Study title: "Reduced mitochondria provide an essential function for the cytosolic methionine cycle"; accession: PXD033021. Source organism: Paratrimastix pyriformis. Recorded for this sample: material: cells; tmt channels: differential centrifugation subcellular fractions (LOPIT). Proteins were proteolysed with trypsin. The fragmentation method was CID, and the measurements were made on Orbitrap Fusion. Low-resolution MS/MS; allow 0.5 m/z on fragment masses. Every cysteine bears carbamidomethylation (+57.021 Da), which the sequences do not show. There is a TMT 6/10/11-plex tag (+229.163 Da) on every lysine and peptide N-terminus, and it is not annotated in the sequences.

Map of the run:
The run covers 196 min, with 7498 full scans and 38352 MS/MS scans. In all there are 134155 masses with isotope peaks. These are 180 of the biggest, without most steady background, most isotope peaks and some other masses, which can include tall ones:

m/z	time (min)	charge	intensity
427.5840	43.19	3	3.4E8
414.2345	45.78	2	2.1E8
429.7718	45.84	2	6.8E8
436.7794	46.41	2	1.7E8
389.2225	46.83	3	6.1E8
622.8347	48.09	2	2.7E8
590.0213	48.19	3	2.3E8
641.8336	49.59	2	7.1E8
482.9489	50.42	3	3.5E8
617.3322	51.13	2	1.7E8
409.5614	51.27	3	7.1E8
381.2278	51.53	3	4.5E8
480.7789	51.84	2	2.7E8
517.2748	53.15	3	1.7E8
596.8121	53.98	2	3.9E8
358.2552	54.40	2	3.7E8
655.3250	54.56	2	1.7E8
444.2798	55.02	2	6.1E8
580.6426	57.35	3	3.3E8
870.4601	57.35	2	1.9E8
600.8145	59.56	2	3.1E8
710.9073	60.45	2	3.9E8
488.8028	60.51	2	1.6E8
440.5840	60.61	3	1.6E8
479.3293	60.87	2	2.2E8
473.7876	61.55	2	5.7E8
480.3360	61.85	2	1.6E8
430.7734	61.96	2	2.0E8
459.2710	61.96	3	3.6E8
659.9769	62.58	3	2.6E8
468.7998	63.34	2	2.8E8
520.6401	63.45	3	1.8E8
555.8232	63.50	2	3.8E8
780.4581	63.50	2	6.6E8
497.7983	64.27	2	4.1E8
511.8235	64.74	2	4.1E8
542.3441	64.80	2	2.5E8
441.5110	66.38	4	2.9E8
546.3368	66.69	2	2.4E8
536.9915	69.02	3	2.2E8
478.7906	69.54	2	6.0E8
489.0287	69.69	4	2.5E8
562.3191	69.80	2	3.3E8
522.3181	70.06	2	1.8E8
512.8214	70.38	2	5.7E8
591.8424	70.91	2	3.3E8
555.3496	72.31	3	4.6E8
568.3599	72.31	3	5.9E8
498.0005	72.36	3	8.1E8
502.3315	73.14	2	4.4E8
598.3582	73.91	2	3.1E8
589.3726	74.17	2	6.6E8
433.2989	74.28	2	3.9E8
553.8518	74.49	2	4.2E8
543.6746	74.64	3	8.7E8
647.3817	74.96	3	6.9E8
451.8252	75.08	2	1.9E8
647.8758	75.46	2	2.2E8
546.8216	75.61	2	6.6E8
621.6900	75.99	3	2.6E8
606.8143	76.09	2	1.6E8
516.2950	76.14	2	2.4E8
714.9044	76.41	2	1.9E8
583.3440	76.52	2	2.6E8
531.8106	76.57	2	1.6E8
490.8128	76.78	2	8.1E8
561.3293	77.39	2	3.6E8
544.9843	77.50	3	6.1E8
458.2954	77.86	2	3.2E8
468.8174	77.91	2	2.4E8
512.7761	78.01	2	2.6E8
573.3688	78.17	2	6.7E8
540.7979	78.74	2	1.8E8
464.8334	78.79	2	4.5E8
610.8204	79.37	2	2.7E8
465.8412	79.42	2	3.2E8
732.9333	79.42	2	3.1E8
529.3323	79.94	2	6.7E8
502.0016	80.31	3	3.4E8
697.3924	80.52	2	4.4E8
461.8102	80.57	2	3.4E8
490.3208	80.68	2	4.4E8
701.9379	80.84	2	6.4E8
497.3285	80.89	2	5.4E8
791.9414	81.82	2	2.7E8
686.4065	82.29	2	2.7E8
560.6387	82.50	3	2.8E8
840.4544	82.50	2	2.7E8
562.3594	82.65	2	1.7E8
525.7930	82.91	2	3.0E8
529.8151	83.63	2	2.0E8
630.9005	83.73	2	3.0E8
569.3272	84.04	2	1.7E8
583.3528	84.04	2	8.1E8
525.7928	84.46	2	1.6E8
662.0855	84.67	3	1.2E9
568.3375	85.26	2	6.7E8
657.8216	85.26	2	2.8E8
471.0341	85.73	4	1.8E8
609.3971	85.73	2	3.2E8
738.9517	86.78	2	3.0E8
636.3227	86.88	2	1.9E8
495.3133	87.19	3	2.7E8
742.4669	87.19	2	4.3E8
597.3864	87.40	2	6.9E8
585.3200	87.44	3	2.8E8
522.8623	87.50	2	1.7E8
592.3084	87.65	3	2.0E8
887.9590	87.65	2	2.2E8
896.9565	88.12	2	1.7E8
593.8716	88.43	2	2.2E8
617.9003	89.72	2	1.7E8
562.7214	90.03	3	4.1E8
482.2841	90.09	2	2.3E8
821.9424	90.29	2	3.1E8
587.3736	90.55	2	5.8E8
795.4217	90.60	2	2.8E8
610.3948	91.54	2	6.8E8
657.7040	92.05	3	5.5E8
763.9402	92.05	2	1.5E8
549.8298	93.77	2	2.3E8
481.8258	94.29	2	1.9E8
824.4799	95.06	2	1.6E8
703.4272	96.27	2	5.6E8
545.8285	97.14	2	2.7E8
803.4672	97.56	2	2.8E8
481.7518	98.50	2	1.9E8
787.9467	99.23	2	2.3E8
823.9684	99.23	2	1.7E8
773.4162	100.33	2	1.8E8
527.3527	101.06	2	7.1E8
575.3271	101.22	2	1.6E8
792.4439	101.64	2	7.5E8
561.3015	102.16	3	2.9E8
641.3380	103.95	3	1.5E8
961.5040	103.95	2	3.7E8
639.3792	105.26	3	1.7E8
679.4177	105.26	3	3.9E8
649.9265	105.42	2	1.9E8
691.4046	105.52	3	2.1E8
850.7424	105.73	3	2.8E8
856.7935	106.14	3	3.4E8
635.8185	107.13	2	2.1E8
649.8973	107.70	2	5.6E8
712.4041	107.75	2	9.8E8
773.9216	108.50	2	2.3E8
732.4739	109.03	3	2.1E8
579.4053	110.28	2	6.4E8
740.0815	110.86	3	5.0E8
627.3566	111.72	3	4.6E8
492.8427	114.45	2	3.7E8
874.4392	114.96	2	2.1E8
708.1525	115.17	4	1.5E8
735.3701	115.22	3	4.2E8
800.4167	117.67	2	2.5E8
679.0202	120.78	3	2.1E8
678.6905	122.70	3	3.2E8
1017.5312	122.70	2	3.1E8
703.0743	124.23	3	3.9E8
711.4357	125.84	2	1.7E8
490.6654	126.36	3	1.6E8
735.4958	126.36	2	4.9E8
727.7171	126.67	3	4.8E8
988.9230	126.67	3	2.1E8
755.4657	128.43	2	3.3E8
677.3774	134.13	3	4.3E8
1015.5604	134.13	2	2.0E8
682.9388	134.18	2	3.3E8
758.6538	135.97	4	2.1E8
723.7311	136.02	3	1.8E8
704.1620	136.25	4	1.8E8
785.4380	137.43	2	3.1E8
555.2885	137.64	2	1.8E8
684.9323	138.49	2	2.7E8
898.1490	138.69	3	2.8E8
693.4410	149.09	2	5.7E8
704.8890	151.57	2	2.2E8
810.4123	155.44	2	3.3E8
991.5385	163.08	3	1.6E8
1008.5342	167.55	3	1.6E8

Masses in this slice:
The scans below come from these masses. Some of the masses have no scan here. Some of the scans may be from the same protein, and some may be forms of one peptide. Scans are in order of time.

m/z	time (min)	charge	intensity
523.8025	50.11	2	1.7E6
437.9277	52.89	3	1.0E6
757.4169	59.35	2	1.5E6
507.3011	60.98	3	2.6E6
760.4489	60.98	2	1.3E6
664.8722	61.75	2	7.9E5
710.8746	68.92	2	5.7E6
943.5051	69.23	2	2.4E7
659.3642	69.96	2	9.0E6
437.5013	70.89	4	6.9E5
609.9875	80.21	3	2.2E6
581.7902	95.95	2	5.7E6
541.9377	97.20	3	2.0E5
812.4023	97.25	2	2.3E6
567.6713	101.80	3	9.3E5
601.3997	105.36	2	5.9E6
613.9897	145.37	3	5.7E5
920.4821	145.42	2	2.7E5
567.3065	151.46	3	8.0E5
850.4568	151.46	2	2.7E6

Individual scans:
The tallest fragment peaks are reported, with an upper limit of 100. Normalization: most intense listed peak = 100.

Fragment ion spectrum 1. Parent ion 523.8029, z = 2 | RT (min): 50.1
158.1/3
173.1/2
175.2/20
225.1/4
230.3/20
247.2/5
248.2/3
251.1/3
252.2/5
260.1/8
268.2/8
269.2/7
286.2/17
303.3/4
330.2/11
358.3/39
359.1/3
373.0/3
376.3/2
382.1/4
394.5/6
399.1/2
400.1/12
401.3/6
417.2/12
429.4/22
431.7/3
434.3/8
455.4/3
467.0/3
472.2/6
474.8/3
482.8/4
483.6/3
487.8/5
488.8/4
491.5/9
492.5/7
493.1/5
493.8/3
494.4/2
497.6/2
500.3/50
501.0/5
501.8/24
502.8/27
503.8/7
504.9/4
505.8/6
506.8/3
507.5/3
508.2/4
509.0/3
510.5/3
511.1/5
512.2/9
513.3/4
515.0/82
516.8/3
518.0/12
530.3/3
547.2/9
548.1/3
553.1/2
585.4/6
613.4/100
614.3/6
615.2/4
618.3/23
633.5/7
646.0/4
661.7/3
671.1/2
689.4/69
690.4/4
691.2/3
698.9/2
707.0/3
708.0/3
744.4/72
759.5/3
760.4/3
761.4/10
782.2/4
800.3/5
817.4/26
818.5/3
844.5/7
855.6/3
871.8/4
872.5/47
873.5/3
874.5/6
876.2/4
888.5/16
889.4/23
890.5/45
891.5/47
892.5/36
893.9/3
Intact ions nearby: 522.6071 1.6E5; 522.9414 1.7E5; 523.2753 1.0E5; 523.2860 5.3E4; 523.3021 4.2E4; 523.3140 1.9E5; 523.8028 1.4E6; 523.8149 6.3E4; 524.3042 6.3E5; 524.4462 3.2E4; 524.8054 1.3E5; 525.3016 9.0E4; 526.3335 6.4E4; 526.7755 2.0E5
Annotation:
- 158.1: y1-NH3
- 175.2: y1
- 286.2: y2-NH3
- 330.2: a1
- 358.3: b1
- 359.1: b1 isotope
- 417.2: y3-NH3
- 429.4: b2
- 434.3: y3
- 500.3: b3
- 515.0: parent-H2O²⁺
- 547.2: y4
- 548.1: y4 isotope
- 613.4: b4
- 614.3: b4 isotope
- 618.3: y5
- 689.4: y6
- 690.4: y6 isotope
- 744.4: b5
- 872.5: b6
- 873.5: b6 isotope
Proposed peptide: QAALMQR
Match probability: 0.99

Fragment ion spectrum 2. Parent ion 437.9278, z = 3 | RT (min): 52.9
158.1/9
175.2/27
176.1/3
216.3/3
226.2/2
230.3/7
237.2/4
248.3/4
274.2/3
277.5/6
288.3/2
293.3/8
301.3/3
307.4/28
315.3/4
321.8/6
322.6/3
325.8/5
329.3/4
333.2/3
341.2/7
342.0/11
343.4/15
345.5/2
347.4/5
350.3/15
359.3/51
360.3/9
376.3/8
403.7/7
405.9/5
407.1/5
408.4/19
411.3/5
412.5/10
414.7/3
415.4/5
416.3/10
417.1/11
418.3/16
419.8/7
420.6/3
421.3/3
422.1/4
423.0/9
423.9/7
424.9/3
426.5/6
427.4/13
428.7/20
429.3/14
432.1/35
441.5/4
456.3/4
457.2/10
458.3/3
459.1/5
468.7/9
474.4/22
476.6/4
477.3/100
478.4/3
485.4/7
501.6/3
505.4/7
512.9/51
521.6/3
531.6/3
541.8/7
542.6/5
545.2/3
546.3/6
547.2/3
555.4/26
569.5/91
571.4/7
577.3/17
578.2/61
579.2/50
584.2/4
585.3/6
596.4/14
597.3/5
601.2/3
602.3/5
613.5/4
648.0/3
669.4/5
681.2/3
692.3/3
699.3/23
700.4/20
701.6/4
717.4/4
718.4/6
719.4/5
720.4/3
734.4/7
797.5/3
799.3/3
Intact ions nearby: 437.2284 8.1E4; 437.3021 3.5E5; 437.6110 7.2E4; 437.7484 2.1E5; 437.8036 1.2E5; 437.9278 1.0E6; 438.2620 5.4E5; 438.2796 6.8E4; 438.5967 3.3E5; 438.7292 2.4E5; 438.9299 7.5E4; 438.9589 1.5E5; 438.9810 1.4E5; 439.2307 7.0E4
Annotation:
- 158.1: y1-NH3
- 175.2: y1
- 288.3: y2
- 307.4: b3²⁺
- 343.4: b1
- 350.3: y6²⁺
- 359.3: y3
- 360.3: y3 isotope
- 428.7: y7²⁺
- 429.3: a2
- 432.1: parent-H2O³⁺
- 457.2: b2
- 458.3: b2 isotope
- 474.4: y4
- 477.3: b6²⁺
- 512.9: b7²⁺
- 569.5: b8²⁺
- 596.4: b3-NH3
- 597.3: b3-NH3 isotope
- 602.3: y5
- 613.5: b3
- 699.3: y6
Proposed peptide: LNRPQDALR
Match probability: 0.99

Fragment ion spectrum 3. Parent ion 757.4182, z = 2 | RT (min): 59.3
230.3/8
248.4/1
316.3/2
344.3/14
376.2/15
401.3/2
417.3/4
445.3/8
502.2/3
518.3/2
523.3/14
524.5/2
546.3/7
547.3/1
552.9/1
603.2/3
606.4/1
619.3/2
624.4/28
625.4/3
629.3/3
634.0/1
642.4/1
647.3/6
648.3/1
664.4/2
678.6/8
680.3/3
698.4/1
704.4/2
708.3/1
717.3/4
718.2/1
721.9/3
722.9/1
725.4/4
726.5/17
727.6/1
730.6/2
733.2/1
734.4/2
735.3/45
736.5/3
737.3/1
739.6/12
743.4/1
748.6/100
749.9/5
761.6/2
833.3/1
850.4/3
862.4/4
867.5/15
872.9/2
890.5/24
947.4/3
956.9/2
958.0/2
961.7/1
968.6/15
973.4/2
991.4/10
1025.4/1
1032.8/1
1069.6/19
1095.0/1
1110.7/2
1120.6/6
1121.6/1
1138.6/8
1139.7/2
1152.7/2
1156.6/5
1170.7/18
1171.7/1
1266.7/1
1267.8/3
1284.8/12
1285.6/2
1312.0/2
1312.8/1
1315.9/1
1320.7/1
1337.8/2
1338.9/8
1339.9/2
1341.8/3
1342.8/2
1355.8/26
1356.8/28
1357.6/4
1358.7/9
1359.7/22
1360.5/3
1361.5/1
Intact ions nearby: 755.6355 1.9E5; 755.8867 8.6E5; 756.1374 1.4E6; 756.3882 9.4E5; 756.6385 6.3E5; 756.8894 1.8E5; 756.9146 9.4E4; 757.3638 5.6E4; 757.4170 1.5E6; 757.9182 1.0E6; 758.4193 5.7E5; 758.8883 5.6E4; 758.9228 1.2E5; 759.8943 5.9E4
Annotation:
- 316.3: a1
- 344.3: b1
- 376.2: y1
- 417.3: a2
- 445.3: b2
- 518.3: a3
- 523.3: y2
- 524.5: y2 isotope
- 546.3: b3
- 547.3: b3 isotope
- 624.4: y3
- 625.4: y3 isotope
- 629.3: b4-H2O
- 647.3: b4
- 648.3: b4 isotope
- 735.3: y4-H2O
- 748.6: parent-H2O²⁺
- 850.4: y5-NH3
- 862.4: a6
- 867.5: y5
- 890.5: b6
- 968.6: y6
- 991.4: b7
- 1069.6: y7
- 1120.6: b8-H2O
- 1138.6: b8
- 1139.7: b8 isotope
- 1170.7: y8
- 1171.7: y8 isotope
Proposed peptide: NTTTNETFK
Match probability: 0.99

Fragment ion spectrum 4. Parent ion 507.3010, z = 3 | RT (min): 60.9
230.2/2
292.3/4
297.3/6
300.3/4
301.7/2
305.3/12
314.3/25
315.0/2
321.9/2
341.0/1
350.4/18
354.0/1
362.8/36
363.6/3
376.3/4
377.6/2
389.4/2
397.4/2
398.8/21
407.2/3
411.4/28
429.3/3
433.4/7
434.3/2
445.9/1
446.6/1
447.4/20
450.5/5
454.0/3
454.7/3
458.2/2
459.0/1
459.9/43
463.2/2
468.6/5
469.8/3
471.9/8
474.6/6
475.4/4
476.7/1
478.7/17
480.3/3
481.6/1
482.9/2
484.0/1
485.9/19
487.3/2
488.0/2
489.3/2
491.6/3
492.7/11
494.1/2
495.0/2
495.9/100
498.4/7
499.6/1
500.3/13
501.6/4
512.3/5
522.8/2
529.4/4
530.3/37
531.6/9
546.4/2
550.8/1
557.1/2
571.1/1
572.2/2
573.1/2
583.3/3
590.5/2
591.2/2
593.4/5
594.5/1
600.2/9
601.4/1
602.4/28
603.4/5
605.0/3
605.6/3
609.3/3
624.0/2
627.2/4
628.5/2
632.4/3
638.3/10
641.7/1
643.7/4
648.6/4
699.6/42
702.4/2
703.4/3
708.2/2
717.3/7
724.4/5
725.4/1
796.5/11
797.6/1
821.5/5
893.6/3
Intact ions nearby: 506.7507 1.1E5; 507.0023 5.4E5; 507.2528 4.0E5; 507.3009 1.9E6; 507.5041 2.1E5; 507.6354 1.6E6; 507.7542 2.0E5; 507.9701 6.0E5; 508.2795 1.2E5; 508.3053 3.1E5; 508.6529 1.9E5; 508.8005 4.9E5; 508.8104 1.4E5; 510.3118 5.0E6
Annotation:
- 314.3: b4²⁺
- 350.4: y4²⁺
- 362.8: b5²⁺
- 376.3: y1
- 398.8: y5²⁺
- 411.4: b6²⁺ or b2-H2O
- 429.3: b2
- 447.4: y6²⁺
- 459.9: b7²⁺
- 495.9: y7²⁺
- 530.3: b3
- 602.4: y3
- 603.4: y3 isotope
- 699.6: y4
- 724.4: b5
- 725.4: b5 isotope
- 796.5: y5
- 797.6: y5 isotope
- 821.5: b6
- 893.6: y6
Proposed peptide: AQTPPPPPEK
Match probability: 0.99

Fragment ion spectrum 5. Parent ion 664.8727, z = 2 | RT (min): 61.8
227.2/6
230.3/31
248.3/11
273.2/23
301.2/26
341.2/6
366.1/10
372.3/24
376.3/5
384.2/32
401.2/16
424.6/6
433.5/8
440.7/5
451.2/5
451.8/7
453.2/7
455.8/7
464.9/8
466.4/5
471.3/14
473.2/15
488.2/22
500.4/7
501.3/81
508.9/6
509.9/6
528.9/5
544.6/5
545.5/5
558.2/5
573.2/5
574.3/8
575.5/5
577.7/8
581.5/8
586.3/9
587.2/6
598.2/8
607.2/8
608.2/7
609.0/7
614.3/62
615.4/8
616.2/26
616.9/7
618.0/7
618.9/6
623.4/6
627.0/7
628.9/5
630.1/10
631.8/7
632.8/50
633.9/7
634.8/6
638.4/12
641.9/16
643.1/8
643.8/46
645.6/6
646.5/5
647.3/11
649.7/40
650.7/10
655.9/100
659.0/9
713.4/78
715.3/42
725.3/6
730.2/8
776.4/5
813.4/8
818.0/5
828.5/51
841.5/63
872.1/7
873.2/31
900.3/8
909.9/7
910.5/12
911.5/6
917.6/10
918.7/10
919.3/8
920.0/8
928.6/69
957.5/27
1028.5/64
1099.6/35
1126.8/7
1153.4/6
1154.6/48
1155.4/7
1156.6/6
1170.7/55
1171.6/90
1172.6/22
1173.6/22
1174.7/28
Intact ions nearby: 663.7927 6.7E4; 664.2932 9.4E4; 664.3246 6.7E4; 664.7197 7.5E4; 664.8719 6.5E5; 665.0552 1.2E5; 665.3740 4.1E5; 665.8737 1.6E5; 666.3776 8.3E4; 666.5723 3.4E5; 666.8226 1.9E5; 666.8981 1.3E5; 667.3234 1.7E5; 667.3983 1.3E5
Annotation:
- 273.2: a1
- 301.2: b1
- 372.3: b2
- 384.2: y3-NH3
- 401.2: y3
- 473.2: a3
- 488.2: y4
- 501.3: b3
- 586.3: a4
- 614.3: b4
- 615.4: b4 isotope
- 616.2: y5
- 655.9: parent-H2O²⁺
- 713.4: b5
- 715.3: y6
- 828.5: y7
- 841.5: b6
- 910.5: b7-H2O
- 928.6: b7
- 957.5: y8
- 1028.5: y9
- 1154.6: b9
Proposed peptide: AAEIVQSPER
Match probability: 0.99

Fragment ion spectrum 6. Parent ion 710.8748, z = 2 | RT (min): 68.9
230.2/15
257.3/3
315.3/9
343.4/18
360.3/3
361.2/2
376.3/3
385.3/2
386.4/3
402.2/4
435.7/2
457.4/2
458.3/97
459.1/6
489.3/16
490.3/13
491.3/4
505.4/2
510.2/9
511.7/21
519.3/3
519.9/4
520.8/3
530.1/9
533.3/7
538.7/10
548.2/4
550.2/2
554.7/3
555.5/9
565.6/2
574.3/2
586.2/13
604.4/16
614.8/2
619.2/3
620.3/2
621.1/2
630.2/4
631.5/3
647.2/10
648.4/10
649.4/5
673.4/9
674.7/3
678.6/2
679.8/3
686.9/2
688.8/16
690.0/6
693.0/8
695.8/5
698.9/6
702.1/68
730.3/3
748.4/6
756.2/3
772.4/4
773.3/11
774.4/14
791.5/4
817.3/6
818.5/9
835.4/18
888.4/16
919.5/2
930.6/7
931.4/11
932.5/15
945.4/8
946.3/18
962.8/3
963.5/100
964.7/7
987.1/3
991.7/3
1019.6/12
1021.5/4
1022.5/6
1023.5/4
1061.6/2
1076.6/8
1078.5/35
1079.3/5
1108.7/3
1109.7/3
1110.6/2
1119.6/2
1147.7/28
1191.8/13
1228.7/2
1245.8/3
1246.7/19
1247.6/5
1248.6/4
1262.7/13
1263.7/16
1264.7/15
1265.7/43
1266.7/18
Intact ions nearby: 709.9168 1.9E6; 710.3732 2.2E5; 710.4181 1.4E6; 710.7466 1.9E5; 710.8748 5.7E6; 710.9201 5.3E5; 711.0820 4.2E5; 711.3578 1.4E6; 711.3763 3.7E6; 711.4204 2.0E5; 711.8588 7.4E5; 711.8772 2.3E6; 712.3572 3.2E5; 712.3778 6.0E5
Annotation:
- 315.3: a1
- 343.4: b1
- 385.3: y4-NH3
- 402.2: y4
- 458.3: b2
- 459.1: b2 isotope
- 533.3: y5
- 586.2: b3
- 647.2: y6
- 673.4: b4
- 702.1: parent-H2O²⁺
- 730.3: y7-H2O
- 748.4: y7
- 774.4: b5
- 817.3: y8-H2O
- 835.4: y8
- 888.4: b6
- 963.5: y9
- 1019.6: b7
- 1076.6: b8
- 1078.5: y10
- 1079.3: y10 isotope
- 1119.6: a9
- 1147.7: b9
- 1228.7: b10-H2O
- 1246.7: b10
- 1247.6: b10 isotope
Proposed peptide: LDQSTNMGAVR
Match probability: 0.99

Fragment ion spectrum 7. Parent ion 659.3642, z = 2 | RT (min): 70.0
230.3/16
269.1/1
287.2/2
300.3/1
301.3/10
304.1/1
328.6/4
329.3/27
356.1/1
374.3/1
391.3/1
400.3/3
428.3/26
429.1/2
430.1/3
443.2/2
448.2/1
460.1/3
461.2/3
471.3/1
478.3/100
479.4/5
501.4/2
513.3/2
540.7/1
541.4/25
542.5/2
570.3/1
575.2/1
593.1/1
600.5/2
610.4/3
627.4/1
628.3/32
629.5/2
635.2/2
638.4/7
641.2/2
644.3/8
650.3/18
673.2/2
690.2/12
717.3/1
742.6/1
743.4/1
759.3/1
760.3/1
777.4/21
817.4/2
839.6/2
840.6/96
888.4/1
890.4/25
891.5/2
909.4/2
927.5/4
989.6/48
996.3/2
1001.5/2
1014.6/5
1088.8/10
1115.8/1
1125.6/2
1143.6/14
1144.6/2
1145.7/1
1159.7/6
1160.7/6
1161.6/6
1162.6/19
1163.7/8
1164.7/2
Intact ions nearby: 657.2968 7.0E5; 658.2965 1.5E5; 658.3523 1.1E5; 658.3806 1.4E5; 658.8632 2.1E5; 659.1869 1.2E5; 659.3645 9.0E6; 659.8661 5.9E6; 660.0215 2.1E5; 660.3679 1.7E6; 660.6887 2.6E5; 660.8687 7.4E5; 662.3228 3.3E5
Annotation:
- 301.3: a1
- 329.3: b1
- 400.3: a2
- 428.3: b2
- 460.1: y4-H2O
- 461.2: y4-NH3
- 478.3: y4
- 479.4: y4 isotope
- 513.3: a3
- 541.4: b3
- 542.5: b3 isotope
- 610.4: b4-H2O
- 628.3: b4
- 629.5: b4 isotope
- 650.3: parent-H2O²⁺
- 690.2: y6
- 777.4: y7
- 840.6: b6
- 890.4: y8
- 891.5: y8 isotope
- 927.5: b7
- 989.6: y9
- 1014.6: b8
- 1143.6: b9
- 1144.6: b9 isotope
Proposed peptide: VVLSPDSSER
Match probability: 0.99

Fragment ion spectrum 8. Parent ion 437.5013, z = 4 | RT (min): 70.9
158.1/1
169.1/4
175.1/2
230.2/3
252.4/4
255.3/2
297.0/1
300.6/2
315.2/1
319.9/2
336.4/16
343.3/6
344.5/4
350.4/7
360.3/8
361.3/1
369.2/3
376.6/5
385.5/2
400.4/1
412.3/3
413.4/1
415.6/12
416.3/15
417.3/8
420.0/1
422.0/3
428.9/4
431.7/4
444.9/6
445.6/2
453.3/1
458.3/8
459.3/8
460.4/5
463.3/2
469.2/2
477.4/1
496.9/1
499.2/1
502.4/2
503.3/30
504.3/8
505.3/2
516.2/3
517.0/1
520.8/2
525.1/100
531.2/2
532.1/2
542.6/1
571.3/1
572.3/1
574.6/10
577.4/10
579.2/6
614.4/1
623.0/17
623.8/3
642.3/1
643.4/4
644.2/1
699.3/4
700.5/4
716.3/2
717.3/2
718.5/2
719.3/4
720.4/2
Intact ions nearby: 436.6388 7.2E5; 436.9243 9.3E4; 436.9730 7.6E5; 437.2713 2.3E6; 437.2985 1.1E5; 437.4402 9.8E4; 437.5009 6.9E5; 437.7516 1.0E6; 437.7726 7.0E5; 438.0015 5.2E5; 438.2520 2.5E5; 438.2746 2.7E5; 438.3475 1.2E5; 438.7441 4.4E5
Annotation:
- 343.3: b1
- 369.2: y3
- 415.6: y10³⁺
- 444.9: y7²⁺
- 503.3: b2
- 504.3: b2 isotope
- 574.6: y9²⁺
- 623.0: y10²⁺
- 699.3: b4
Proposed peptide: ICPVCHILRPPR
Match probability: 0.99

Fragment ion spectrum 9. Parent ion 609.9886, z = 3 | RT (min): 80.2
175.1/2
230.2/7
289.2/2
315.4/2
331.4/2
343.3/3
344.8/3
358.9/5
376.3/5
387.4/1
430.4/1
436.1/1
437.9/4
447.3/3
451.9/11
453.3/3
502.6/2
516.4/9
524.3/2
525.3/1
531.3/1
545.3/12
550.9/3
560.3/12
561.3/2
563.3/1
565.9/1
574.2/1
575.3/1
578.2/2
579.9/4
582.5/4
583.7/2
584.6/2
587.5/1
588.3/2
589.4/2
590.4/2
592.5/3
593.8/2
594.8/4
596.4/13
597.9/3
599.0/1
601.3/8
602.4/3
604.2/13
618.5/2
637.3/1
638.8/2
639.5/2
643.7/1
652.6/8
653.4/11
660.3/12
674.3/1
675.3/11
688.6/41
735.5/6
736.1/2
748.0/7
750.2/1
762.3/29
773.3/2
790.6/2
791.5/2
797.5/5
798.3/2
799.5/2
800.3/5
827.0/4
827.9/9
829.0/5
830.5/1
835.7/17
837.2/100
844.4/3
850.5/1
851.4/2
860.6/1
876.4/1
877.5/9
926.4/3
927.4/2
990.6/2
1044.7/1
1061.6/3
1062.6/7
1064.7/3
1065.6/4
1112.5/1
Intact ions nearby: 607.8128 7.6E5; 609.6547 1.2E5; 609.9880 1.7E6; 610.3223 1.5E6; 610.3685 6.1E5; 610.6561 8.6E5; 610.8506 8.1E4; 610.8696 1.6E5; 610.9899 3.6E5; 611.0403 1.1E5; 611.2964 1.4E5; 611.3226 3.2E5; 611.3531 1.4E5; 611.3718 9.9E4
Annotation:
- 451.9: b4²⁺
- 453.3: y3
- 516.4: b5²⁺
- 524.3: y4
- 596.4: b6²⁺
- 604.2: parent-H2O³⁺
- 688.6: b8²⁺
- 735.5: y10²⁺
- 762.3: b9²⁺
- 797.5: y6
- 798.3: y6 isotope
- 827.9: b10²⁺
- 926.4: y7
- 927.4: y7 isotope
Proposed peptide: EKGEECLAFMR
Match probability: 0.99

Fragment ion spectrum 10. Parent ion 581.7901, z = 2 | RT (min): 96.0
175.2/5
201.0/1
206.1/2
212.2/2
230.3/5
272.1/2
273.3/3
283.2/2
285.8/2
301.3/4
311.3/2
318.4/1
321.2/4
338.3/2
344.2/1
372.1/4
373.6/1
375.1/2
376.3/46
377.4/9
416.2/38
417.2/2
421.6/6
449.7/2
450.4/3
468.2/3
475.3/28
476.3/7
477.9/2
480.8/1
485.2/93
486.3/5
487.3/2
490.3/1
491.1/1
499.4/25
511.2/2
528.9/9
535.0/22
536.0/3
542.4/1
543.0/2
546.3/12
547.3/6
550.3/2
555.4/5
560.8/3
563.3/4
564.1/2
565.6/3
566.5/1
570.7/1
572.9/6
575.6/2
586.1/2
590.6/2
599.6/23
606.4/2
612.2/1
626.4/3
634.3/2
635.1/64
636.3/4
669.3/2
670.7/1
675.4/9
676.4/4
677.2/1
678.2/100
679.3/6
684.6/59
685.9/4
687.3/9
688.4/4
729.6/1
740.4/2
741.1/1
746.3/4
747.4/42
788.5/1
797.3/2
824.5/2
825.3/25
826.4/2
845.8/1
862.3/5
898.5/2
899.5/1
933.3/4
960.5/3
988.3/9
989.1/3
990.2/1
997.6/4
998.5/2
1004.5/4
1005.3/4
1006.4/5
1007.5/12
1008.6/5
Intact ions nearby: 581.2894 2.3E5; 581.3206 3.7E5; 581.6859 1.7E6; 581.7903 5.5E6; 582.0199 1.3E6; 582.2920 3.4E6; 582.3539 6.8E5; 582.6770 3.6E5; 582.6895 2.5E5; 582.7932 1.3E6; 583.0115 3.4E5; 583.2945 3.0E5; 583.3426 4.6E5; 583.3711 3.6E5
Annotation:
- 175.2: y1
- 301.3: b1
- 338.3: y2
- 416.2: b2
- 417.2: b2 isotope
- 468.2: y3-NH3
- 485.2: y3
- 486.3: y3 isotope
- 563.3: b3
- 564.1: b3 isotope
- 678.2: b4
- 679.3: b4 isotope
- 747.4: y5
- 825.3: b5
- 826.4: b5 isotope
- 862.3: y6
- 960.5: a6
- 988.3: b6
Proposed peptide: ADFDFYR
Match probability: 0.99

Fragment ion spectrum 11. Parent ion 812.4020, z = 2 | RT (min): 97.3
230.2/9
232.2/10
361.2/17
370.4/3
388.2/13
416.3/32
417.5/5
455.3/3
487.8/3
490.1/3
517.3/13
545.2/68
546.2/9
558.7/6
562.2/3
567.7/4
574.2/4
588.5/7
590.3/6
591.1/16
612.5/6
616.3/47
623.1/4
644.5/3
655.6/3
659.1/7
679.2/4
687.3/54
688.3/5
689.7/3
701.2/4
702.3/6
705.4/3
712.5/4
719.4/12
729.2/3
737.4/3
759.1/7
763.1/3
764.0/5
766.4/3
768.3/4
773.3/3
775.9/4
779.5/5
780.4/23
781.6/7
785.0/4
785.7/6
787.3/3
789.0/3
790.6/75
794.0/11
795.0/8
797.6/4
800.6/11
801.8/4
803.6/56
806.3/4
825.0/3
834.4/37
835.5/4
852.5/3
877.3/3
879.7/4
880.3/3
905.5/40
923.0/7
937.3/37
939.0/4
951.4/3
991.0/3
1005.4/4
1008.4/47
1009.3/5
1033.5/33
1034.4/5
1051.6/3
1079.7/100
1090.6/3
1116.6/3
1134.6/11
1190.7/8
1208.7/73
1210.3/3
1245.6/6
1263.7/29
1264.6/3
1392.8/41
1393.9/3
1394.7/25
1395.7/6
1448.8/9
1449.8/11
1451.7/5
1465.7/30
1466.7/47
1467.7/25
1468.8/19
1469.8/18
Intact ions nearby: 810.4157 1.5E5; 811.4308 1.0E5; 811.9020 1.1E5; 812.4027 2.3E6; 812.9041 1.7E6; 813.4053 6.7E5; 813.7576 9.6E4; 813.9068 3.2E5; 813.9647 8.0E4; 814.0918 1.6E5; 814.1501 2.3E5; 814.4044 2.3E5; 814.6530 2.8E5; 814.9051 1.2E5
Annotation:
- 232.2: y2
- 361.2: y3
- 388.2: a1
- 416.3: b1
- 490.1: y4
- 517.3: a2
- 545.2: b2
- 546.2: b2 isotope
- 574.2: y5-NH3
- 591.1: y5
- 616.3: b3
- 687.3: b4
- 688.3: b4 isotope
- 701.2: y6-H2O
- 702.3: y6-NH3
- 719.4: y6
- 773.3: y7-NH3
- 790.6: y7
- 803.6: parent-H2O²⁺
- 834.4: b5
- 835.5: b5 isotope
- 905.5: b6
- 937.3: y8
- 1008.4: y9
- 1009.3: y9 isotope
- 1033.5: b7
- 1034.4: b7 isotope
- 1079.7: y10
- 1116.6: b8-H2O
- 1134.6: b8
- 1208.7: y11
- 1245.6: b9-H2O
- 1263.7: b9
- 1264.6: b9 isotope
- 1392.8: b10
- 1393.9: b10 isotope
- 1449.8: b11
Proposed peptide: WEAAFAQTEEGR
Match probability: 0.99

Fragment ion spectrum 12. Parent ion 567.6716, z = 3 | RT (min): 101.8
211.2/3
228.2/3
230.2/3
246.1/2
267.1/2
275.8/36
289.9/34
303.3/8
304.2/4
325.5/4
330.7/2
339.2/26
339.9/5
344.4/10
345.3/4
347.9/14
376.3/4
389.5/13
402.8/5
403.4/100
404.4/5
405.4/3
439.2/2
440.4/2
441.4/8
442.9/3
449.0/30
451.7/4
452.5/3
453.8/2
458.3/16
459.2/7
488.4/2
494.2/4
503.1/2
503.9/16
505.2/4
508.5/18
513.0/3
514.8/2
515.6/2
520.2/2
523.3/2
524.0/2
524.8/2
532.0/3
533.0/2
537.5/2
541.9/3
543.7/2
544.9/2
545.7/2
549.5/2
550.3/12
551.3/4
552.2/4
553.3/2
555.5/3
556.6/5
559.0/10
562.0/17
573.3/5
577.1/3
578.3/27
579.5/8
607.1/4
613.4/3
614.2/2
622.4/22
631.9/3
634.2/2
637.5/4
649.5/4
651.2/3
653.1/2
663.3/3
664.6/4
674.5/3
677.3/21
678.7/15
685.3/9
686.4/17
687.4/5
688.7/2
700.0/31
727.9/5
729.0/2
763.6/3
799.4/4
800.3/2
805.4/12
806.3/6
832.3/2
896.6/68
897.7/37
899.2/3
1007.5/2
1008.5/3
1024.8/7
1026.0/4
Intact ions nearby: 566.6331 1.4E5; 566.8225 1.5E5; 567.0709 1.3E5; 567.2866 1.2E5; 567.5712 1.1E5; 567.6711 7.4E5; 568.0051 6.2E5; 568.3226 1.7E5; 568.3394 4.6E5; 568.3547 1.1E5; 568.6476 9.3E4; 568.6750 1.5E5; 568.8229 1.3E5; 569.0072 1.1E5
Annotation:
- 246.1: y2
- 289.9: b3²⁺
- 339.2: b4²⁺
- 403.4: b5²⁺
- 449.0: y8²⁺
- 451.7: b6²⁺
- 458.3: y4
- 503.9: y9-H2O²⁺
- 508.5: b7²⁺
- 550.3: a3
- 573.3: y5
- 578.3: b3
- 622.4: b9²⁺
- 677.3: b4
- 686.4: y6
- 687.4: y6 isotope
- 799.4: y7
- 800.3: y7 isotope
- 805.4: b5
- 806.3: b5 isotope
- 896.6: y8
- 897.7: y8 isotope
Proposed peptide: NPHVQPLLDLVAR
Match probability: 0.99

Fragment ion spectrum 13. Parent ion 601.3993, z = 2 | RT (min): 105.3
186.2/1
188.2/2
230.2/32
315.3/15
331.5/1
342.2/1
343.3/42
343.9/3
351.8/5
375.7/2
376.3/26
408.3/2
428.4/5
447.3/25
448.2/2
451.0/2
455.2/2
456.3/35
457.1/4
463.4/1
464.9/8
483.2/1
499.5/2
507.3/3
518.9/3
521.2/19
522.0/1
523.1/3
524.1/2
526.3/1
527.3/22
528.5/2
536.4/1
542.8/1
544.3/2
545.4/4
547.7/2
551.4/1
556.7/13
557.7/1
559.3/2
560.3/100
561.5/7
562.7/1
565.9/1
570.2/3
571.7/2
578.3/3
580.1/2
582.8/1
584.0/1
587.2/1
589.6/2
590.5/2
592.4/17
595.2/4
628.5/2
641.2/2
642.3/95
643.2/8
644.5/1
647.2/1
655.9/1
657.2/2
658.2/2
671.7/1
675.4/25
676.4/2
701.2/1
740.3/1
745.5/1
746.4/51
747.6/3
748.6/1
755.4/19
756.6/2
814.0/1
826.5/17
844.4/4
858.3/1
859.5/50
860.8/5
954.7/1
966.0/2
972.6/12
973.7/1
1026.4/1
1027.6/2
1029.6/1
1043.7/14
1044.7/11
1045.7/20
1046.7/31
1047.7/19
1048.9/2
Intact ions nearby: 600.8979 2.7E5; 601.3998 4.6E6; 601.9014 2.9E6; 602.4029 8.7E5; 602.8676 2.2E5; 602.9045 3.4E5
Annotation:
- 315.3: a1
- 343.3: b1
- 376.3: y1
- 428.4: a2
- 447.3: y2
- 448.2: y2 isotope
- 456.3: b2
- 457.1: b2 isotope
- 527.3: b3
- 528.5: b3 isotope
- 560.3: y3
- 561.5: y3 isotope
- 592.4: parent-H2O²⁺
- 642.3: b4
- 643.2: b4 isotope
- 675.4: y4
- 676.4: y4 isotope
- 746.4: y5
- 755.4: b5
- 826.5: b6
- 859.5: y6
Proposed peptide: LIADLAK
Match probability: 0.99

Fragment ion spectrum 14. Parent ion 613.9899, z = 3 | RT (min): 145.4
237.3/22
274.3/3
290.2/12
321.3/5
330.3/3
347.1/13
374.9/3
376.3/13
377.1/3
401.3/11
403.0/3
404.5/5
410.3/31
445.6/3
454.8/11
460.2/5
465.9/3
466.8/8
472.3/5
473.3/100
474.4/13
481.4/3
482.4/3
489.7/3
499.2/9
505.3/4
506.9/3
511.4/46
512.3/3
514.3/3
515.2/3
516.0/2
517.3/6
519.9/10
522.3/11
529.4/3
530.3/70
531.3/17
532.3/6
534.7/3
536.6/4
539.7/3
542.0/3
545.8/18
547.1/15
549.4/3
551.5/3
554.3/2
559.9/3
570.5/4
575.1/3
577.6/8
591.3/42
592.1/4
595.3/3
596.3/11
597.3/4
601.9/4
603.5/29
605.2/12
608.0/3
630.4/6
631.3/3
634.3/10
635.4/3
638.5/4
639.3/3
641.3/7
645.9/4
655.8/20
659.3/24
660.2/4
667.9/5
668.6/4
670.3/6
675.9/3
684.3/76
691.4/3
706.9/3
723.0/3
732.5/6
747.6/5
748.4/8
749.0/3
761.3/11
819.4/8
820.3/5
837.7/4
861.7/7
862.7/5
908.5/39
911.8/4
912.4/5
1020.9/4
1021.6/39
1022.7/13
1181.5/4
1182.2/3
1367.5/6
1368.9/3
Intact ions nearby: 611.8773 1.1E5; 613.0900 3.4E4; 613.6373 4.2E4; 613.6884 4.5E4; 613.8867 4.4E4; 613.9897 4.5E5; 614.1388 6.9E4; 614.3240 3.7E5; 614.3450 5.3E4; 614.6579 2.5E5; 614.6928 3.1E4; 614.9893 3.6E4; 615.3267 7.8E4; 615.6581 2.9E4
Annotation:
- 237.3: y2²⁺
- 376.3: y1
- 377.1: y1 isotope
- 401.3: y5-H2O²⁺
- 410.3: y5²⁺
- 454.8: b5²⁺
- 466.8: y6²⁺
- 473.3: y2
- 474.4: y2 isotope
- 511.4: b6²⁺
- 530.3: y3
- 531.3: y3 isotope
- 591.3: b7²⁺
- 630.4: b3
- 631.3: b3 isotope
- 641.3: y4-H2O
- 655.8: b8²⁺
- 659.3: y4
- 660.2: y4 isotope
- 684.3: b9²⁺
- 761.3: b4
- 819.4: y5
- 820.3: y5 isotope
- 908.5: b5
- 1021.6: b6
- 1022.7: b6 isotope
- 1181.5: b7
- 1367.5: b9
Proposed peptide: VWDMFLCEGPK
Match probability: 0.99

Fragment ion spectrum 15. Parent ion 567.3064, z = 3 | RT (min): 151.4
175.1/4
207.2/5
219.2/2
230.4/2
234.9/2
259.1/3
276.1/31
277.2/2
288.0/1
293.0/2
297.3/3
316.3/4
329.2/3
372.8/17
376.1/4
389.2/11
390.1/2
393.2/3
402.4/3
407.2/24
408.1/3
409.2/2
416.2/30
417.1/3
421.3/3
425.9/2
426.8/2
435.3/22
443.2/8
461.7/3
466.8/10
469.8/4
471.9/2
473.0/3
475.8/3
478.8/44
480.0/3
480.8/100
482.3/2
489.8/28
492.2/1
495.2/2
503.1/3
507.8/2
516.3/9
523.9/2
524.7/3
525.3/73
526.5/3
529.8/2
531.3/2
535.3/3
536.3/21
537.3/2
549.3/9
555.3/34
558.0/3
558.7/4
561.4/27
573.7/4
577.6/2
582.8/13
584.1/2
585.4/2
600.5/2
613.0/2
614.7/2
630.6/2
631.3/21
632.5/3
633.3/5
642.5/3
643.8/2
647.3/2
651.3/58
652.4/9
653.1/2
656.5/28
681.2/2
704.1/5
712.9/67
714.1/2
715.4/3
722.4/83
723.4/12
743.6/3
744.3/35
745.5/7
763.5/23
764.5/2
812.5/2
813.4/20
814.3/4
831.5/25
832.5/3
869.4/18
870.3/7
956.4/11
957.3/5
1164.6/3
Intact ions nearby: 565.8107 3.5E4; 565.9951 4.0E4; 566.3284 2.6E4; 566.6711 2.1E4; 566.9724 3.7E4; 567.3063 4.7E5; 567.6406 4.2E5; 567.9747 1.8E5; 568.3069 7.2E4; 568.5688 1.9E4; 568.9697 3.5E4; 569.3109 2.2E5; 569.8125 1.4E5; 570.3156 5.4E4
Annotation:
- 175.1: y1
- 259.1: y2-NH3
- 276.1: y2
- 329.2: b1
- 372.8: b5²⁺
- 389.2: y3
- 390.1: y3 isotope
- 407.2: b6-H2O²⁺
- 416.2: b6²⁺
- 435.3: y7²⁺
- 443.2: b2
- 478.8: y8²⁺
- 480.8: b7-H2O²⁺
- 489.8: b7²⁺
- 516.3: b8-H2O²⁺
- 525.3: b8²⁺
- 535.3: y9²⁺
- 536.3: y4
- 537.3: y4 isotope
- 561.4: parent-H2O³⁺
- 582.8: b9²⁺
- 631.3: b4
- 632.5: b4 isotope
- 633.3: y5-H2O
- 647.3: b10-H2O²⁺
- 651.3: y5
- 652.4: y5 isotope
- 656.5: b10²⁺
- 712.9: b11²⁺
- 722.4: y6
- 723.4: y6 isotope
- 744.3: b5
- 763.5: b12²⁺
- 813.4: b6-H2O
- 814.3: b6-H2O isotope
- 831.5: b6
- 832.5: b6 isotope
- 869.4: y7
- 870.3: y7 isotope
- 956.4: y8
- 957.3: y8 isotope
- 1164.6: b9
Proposed peptide: VNMGLSFADFLTR
Match probability: 0.99

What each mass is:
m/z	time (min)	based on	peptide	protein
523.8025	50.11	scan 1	QAALMQR	Ecotropic viral integration site 5 protein (A0ABQ8U7C1)
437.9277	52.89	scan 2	LNRPQDALR	Ecotropic viral integration site 5 protein (A0ABQ8U7C1)
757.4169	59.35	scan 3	NTTTNETFK	Palmitoyltransferase (A0ABQ8UM32)
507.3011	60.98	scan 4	AQTPPPPPEK	Palmitoyltransferase (A0ABQ8UM32)
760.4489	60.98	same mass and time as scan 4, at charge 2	AQTPPPPPEK	Palmitoyltransferase (A0ABQ8UM32)
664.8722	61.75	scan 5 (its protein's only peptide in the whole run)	AAEIVQSPER	dolichyl-diphosphooligosaccharide--protein glycotransferase (A0ABQ8UN90) (rests on one peptide)
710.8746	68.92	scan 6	LDQSTNMGAVR	N-acetyl-D-glucosamine kinase (A0ABQ8UMP5)
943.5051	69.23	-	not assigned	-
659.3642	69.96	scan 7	VVLSPDSSER	N-acetyl-D-glucosamine kinase (A0ABQ8UMP5)
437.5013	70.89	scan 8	ICPVCHILRPPR	Palmitoyltransferase (A0ABQ8UM32)
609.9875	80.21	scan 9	EKGEECLAFMR	N-acetyl-D-glucosamine kinase (A0ABQ8UMP5)
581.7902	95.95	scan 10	ADFDFYR	N-acetyl-D-glucosamine kinase (A0ABQ8UMP5)
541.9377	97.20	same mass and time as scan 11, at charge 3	WEAAFAQTEEGR	Ecotropic viral integration site 5 protein (A0ABQ8U7C1)
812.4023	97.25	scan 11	WEAAFAQTEEGR	Ecotropic viral integration site 5 protein (A0ABQ8U7C1)
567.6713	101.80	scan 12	NPHVQPLLDLVAR	Ecotropic viral integration site 5 protein (A0ABQ8U7C1)
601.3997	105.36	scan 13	LIADLAK	Ecotropic viral integration site 5 protein (A0ABQ8U7C1)
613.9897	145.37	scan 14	VWDMFLCEGPK	Ecotropic viral integration site 5 protein (A0ABQ8U7C1)
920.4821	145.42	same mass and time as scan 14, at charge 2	VWDMFLCEGPK	Ecotropic viral integration site 5 protein (A0ABQ8U7C1)
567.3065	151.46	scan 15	VNMGLSFADFLTR	N-acetyl-D-glucosamine kinase (A0ABQ8UMP5)
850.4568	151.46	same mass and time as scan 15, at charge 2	VNMGLSFADFLTR	N-acetyl-D-glucosamine kinase (A0ABQ8UMP5)

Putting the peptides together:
- Scans 1, 2, 11, 12, 13 and 14: 6 peptides of Ecotropic viral integration site 5 protein (PAPYR_11138, A0ABQ8U7C1). These scans cover residues 198-208, 270-281, 512-520, 718-730, 874-880 and 953-959 of its 981 residues.
- Scans 3, 4 and 8: 3 peptides of Palmitoyltransferase (PAPYR_3631, A0ABQ8UM32). These scans cover residues 150-161, 285-293 and 389-398 of its 872 residues.
- Scans 6, 7, 9, 10 and 15: 5 peptides of N-acetyl-D-glucosamine kinase (PAPYR_4135, A0ABQ8UMP5). These scans cover residues 747-756, 930-940, 1067-1077, 1301-1313 and 1386-1392 of its 1728 residues.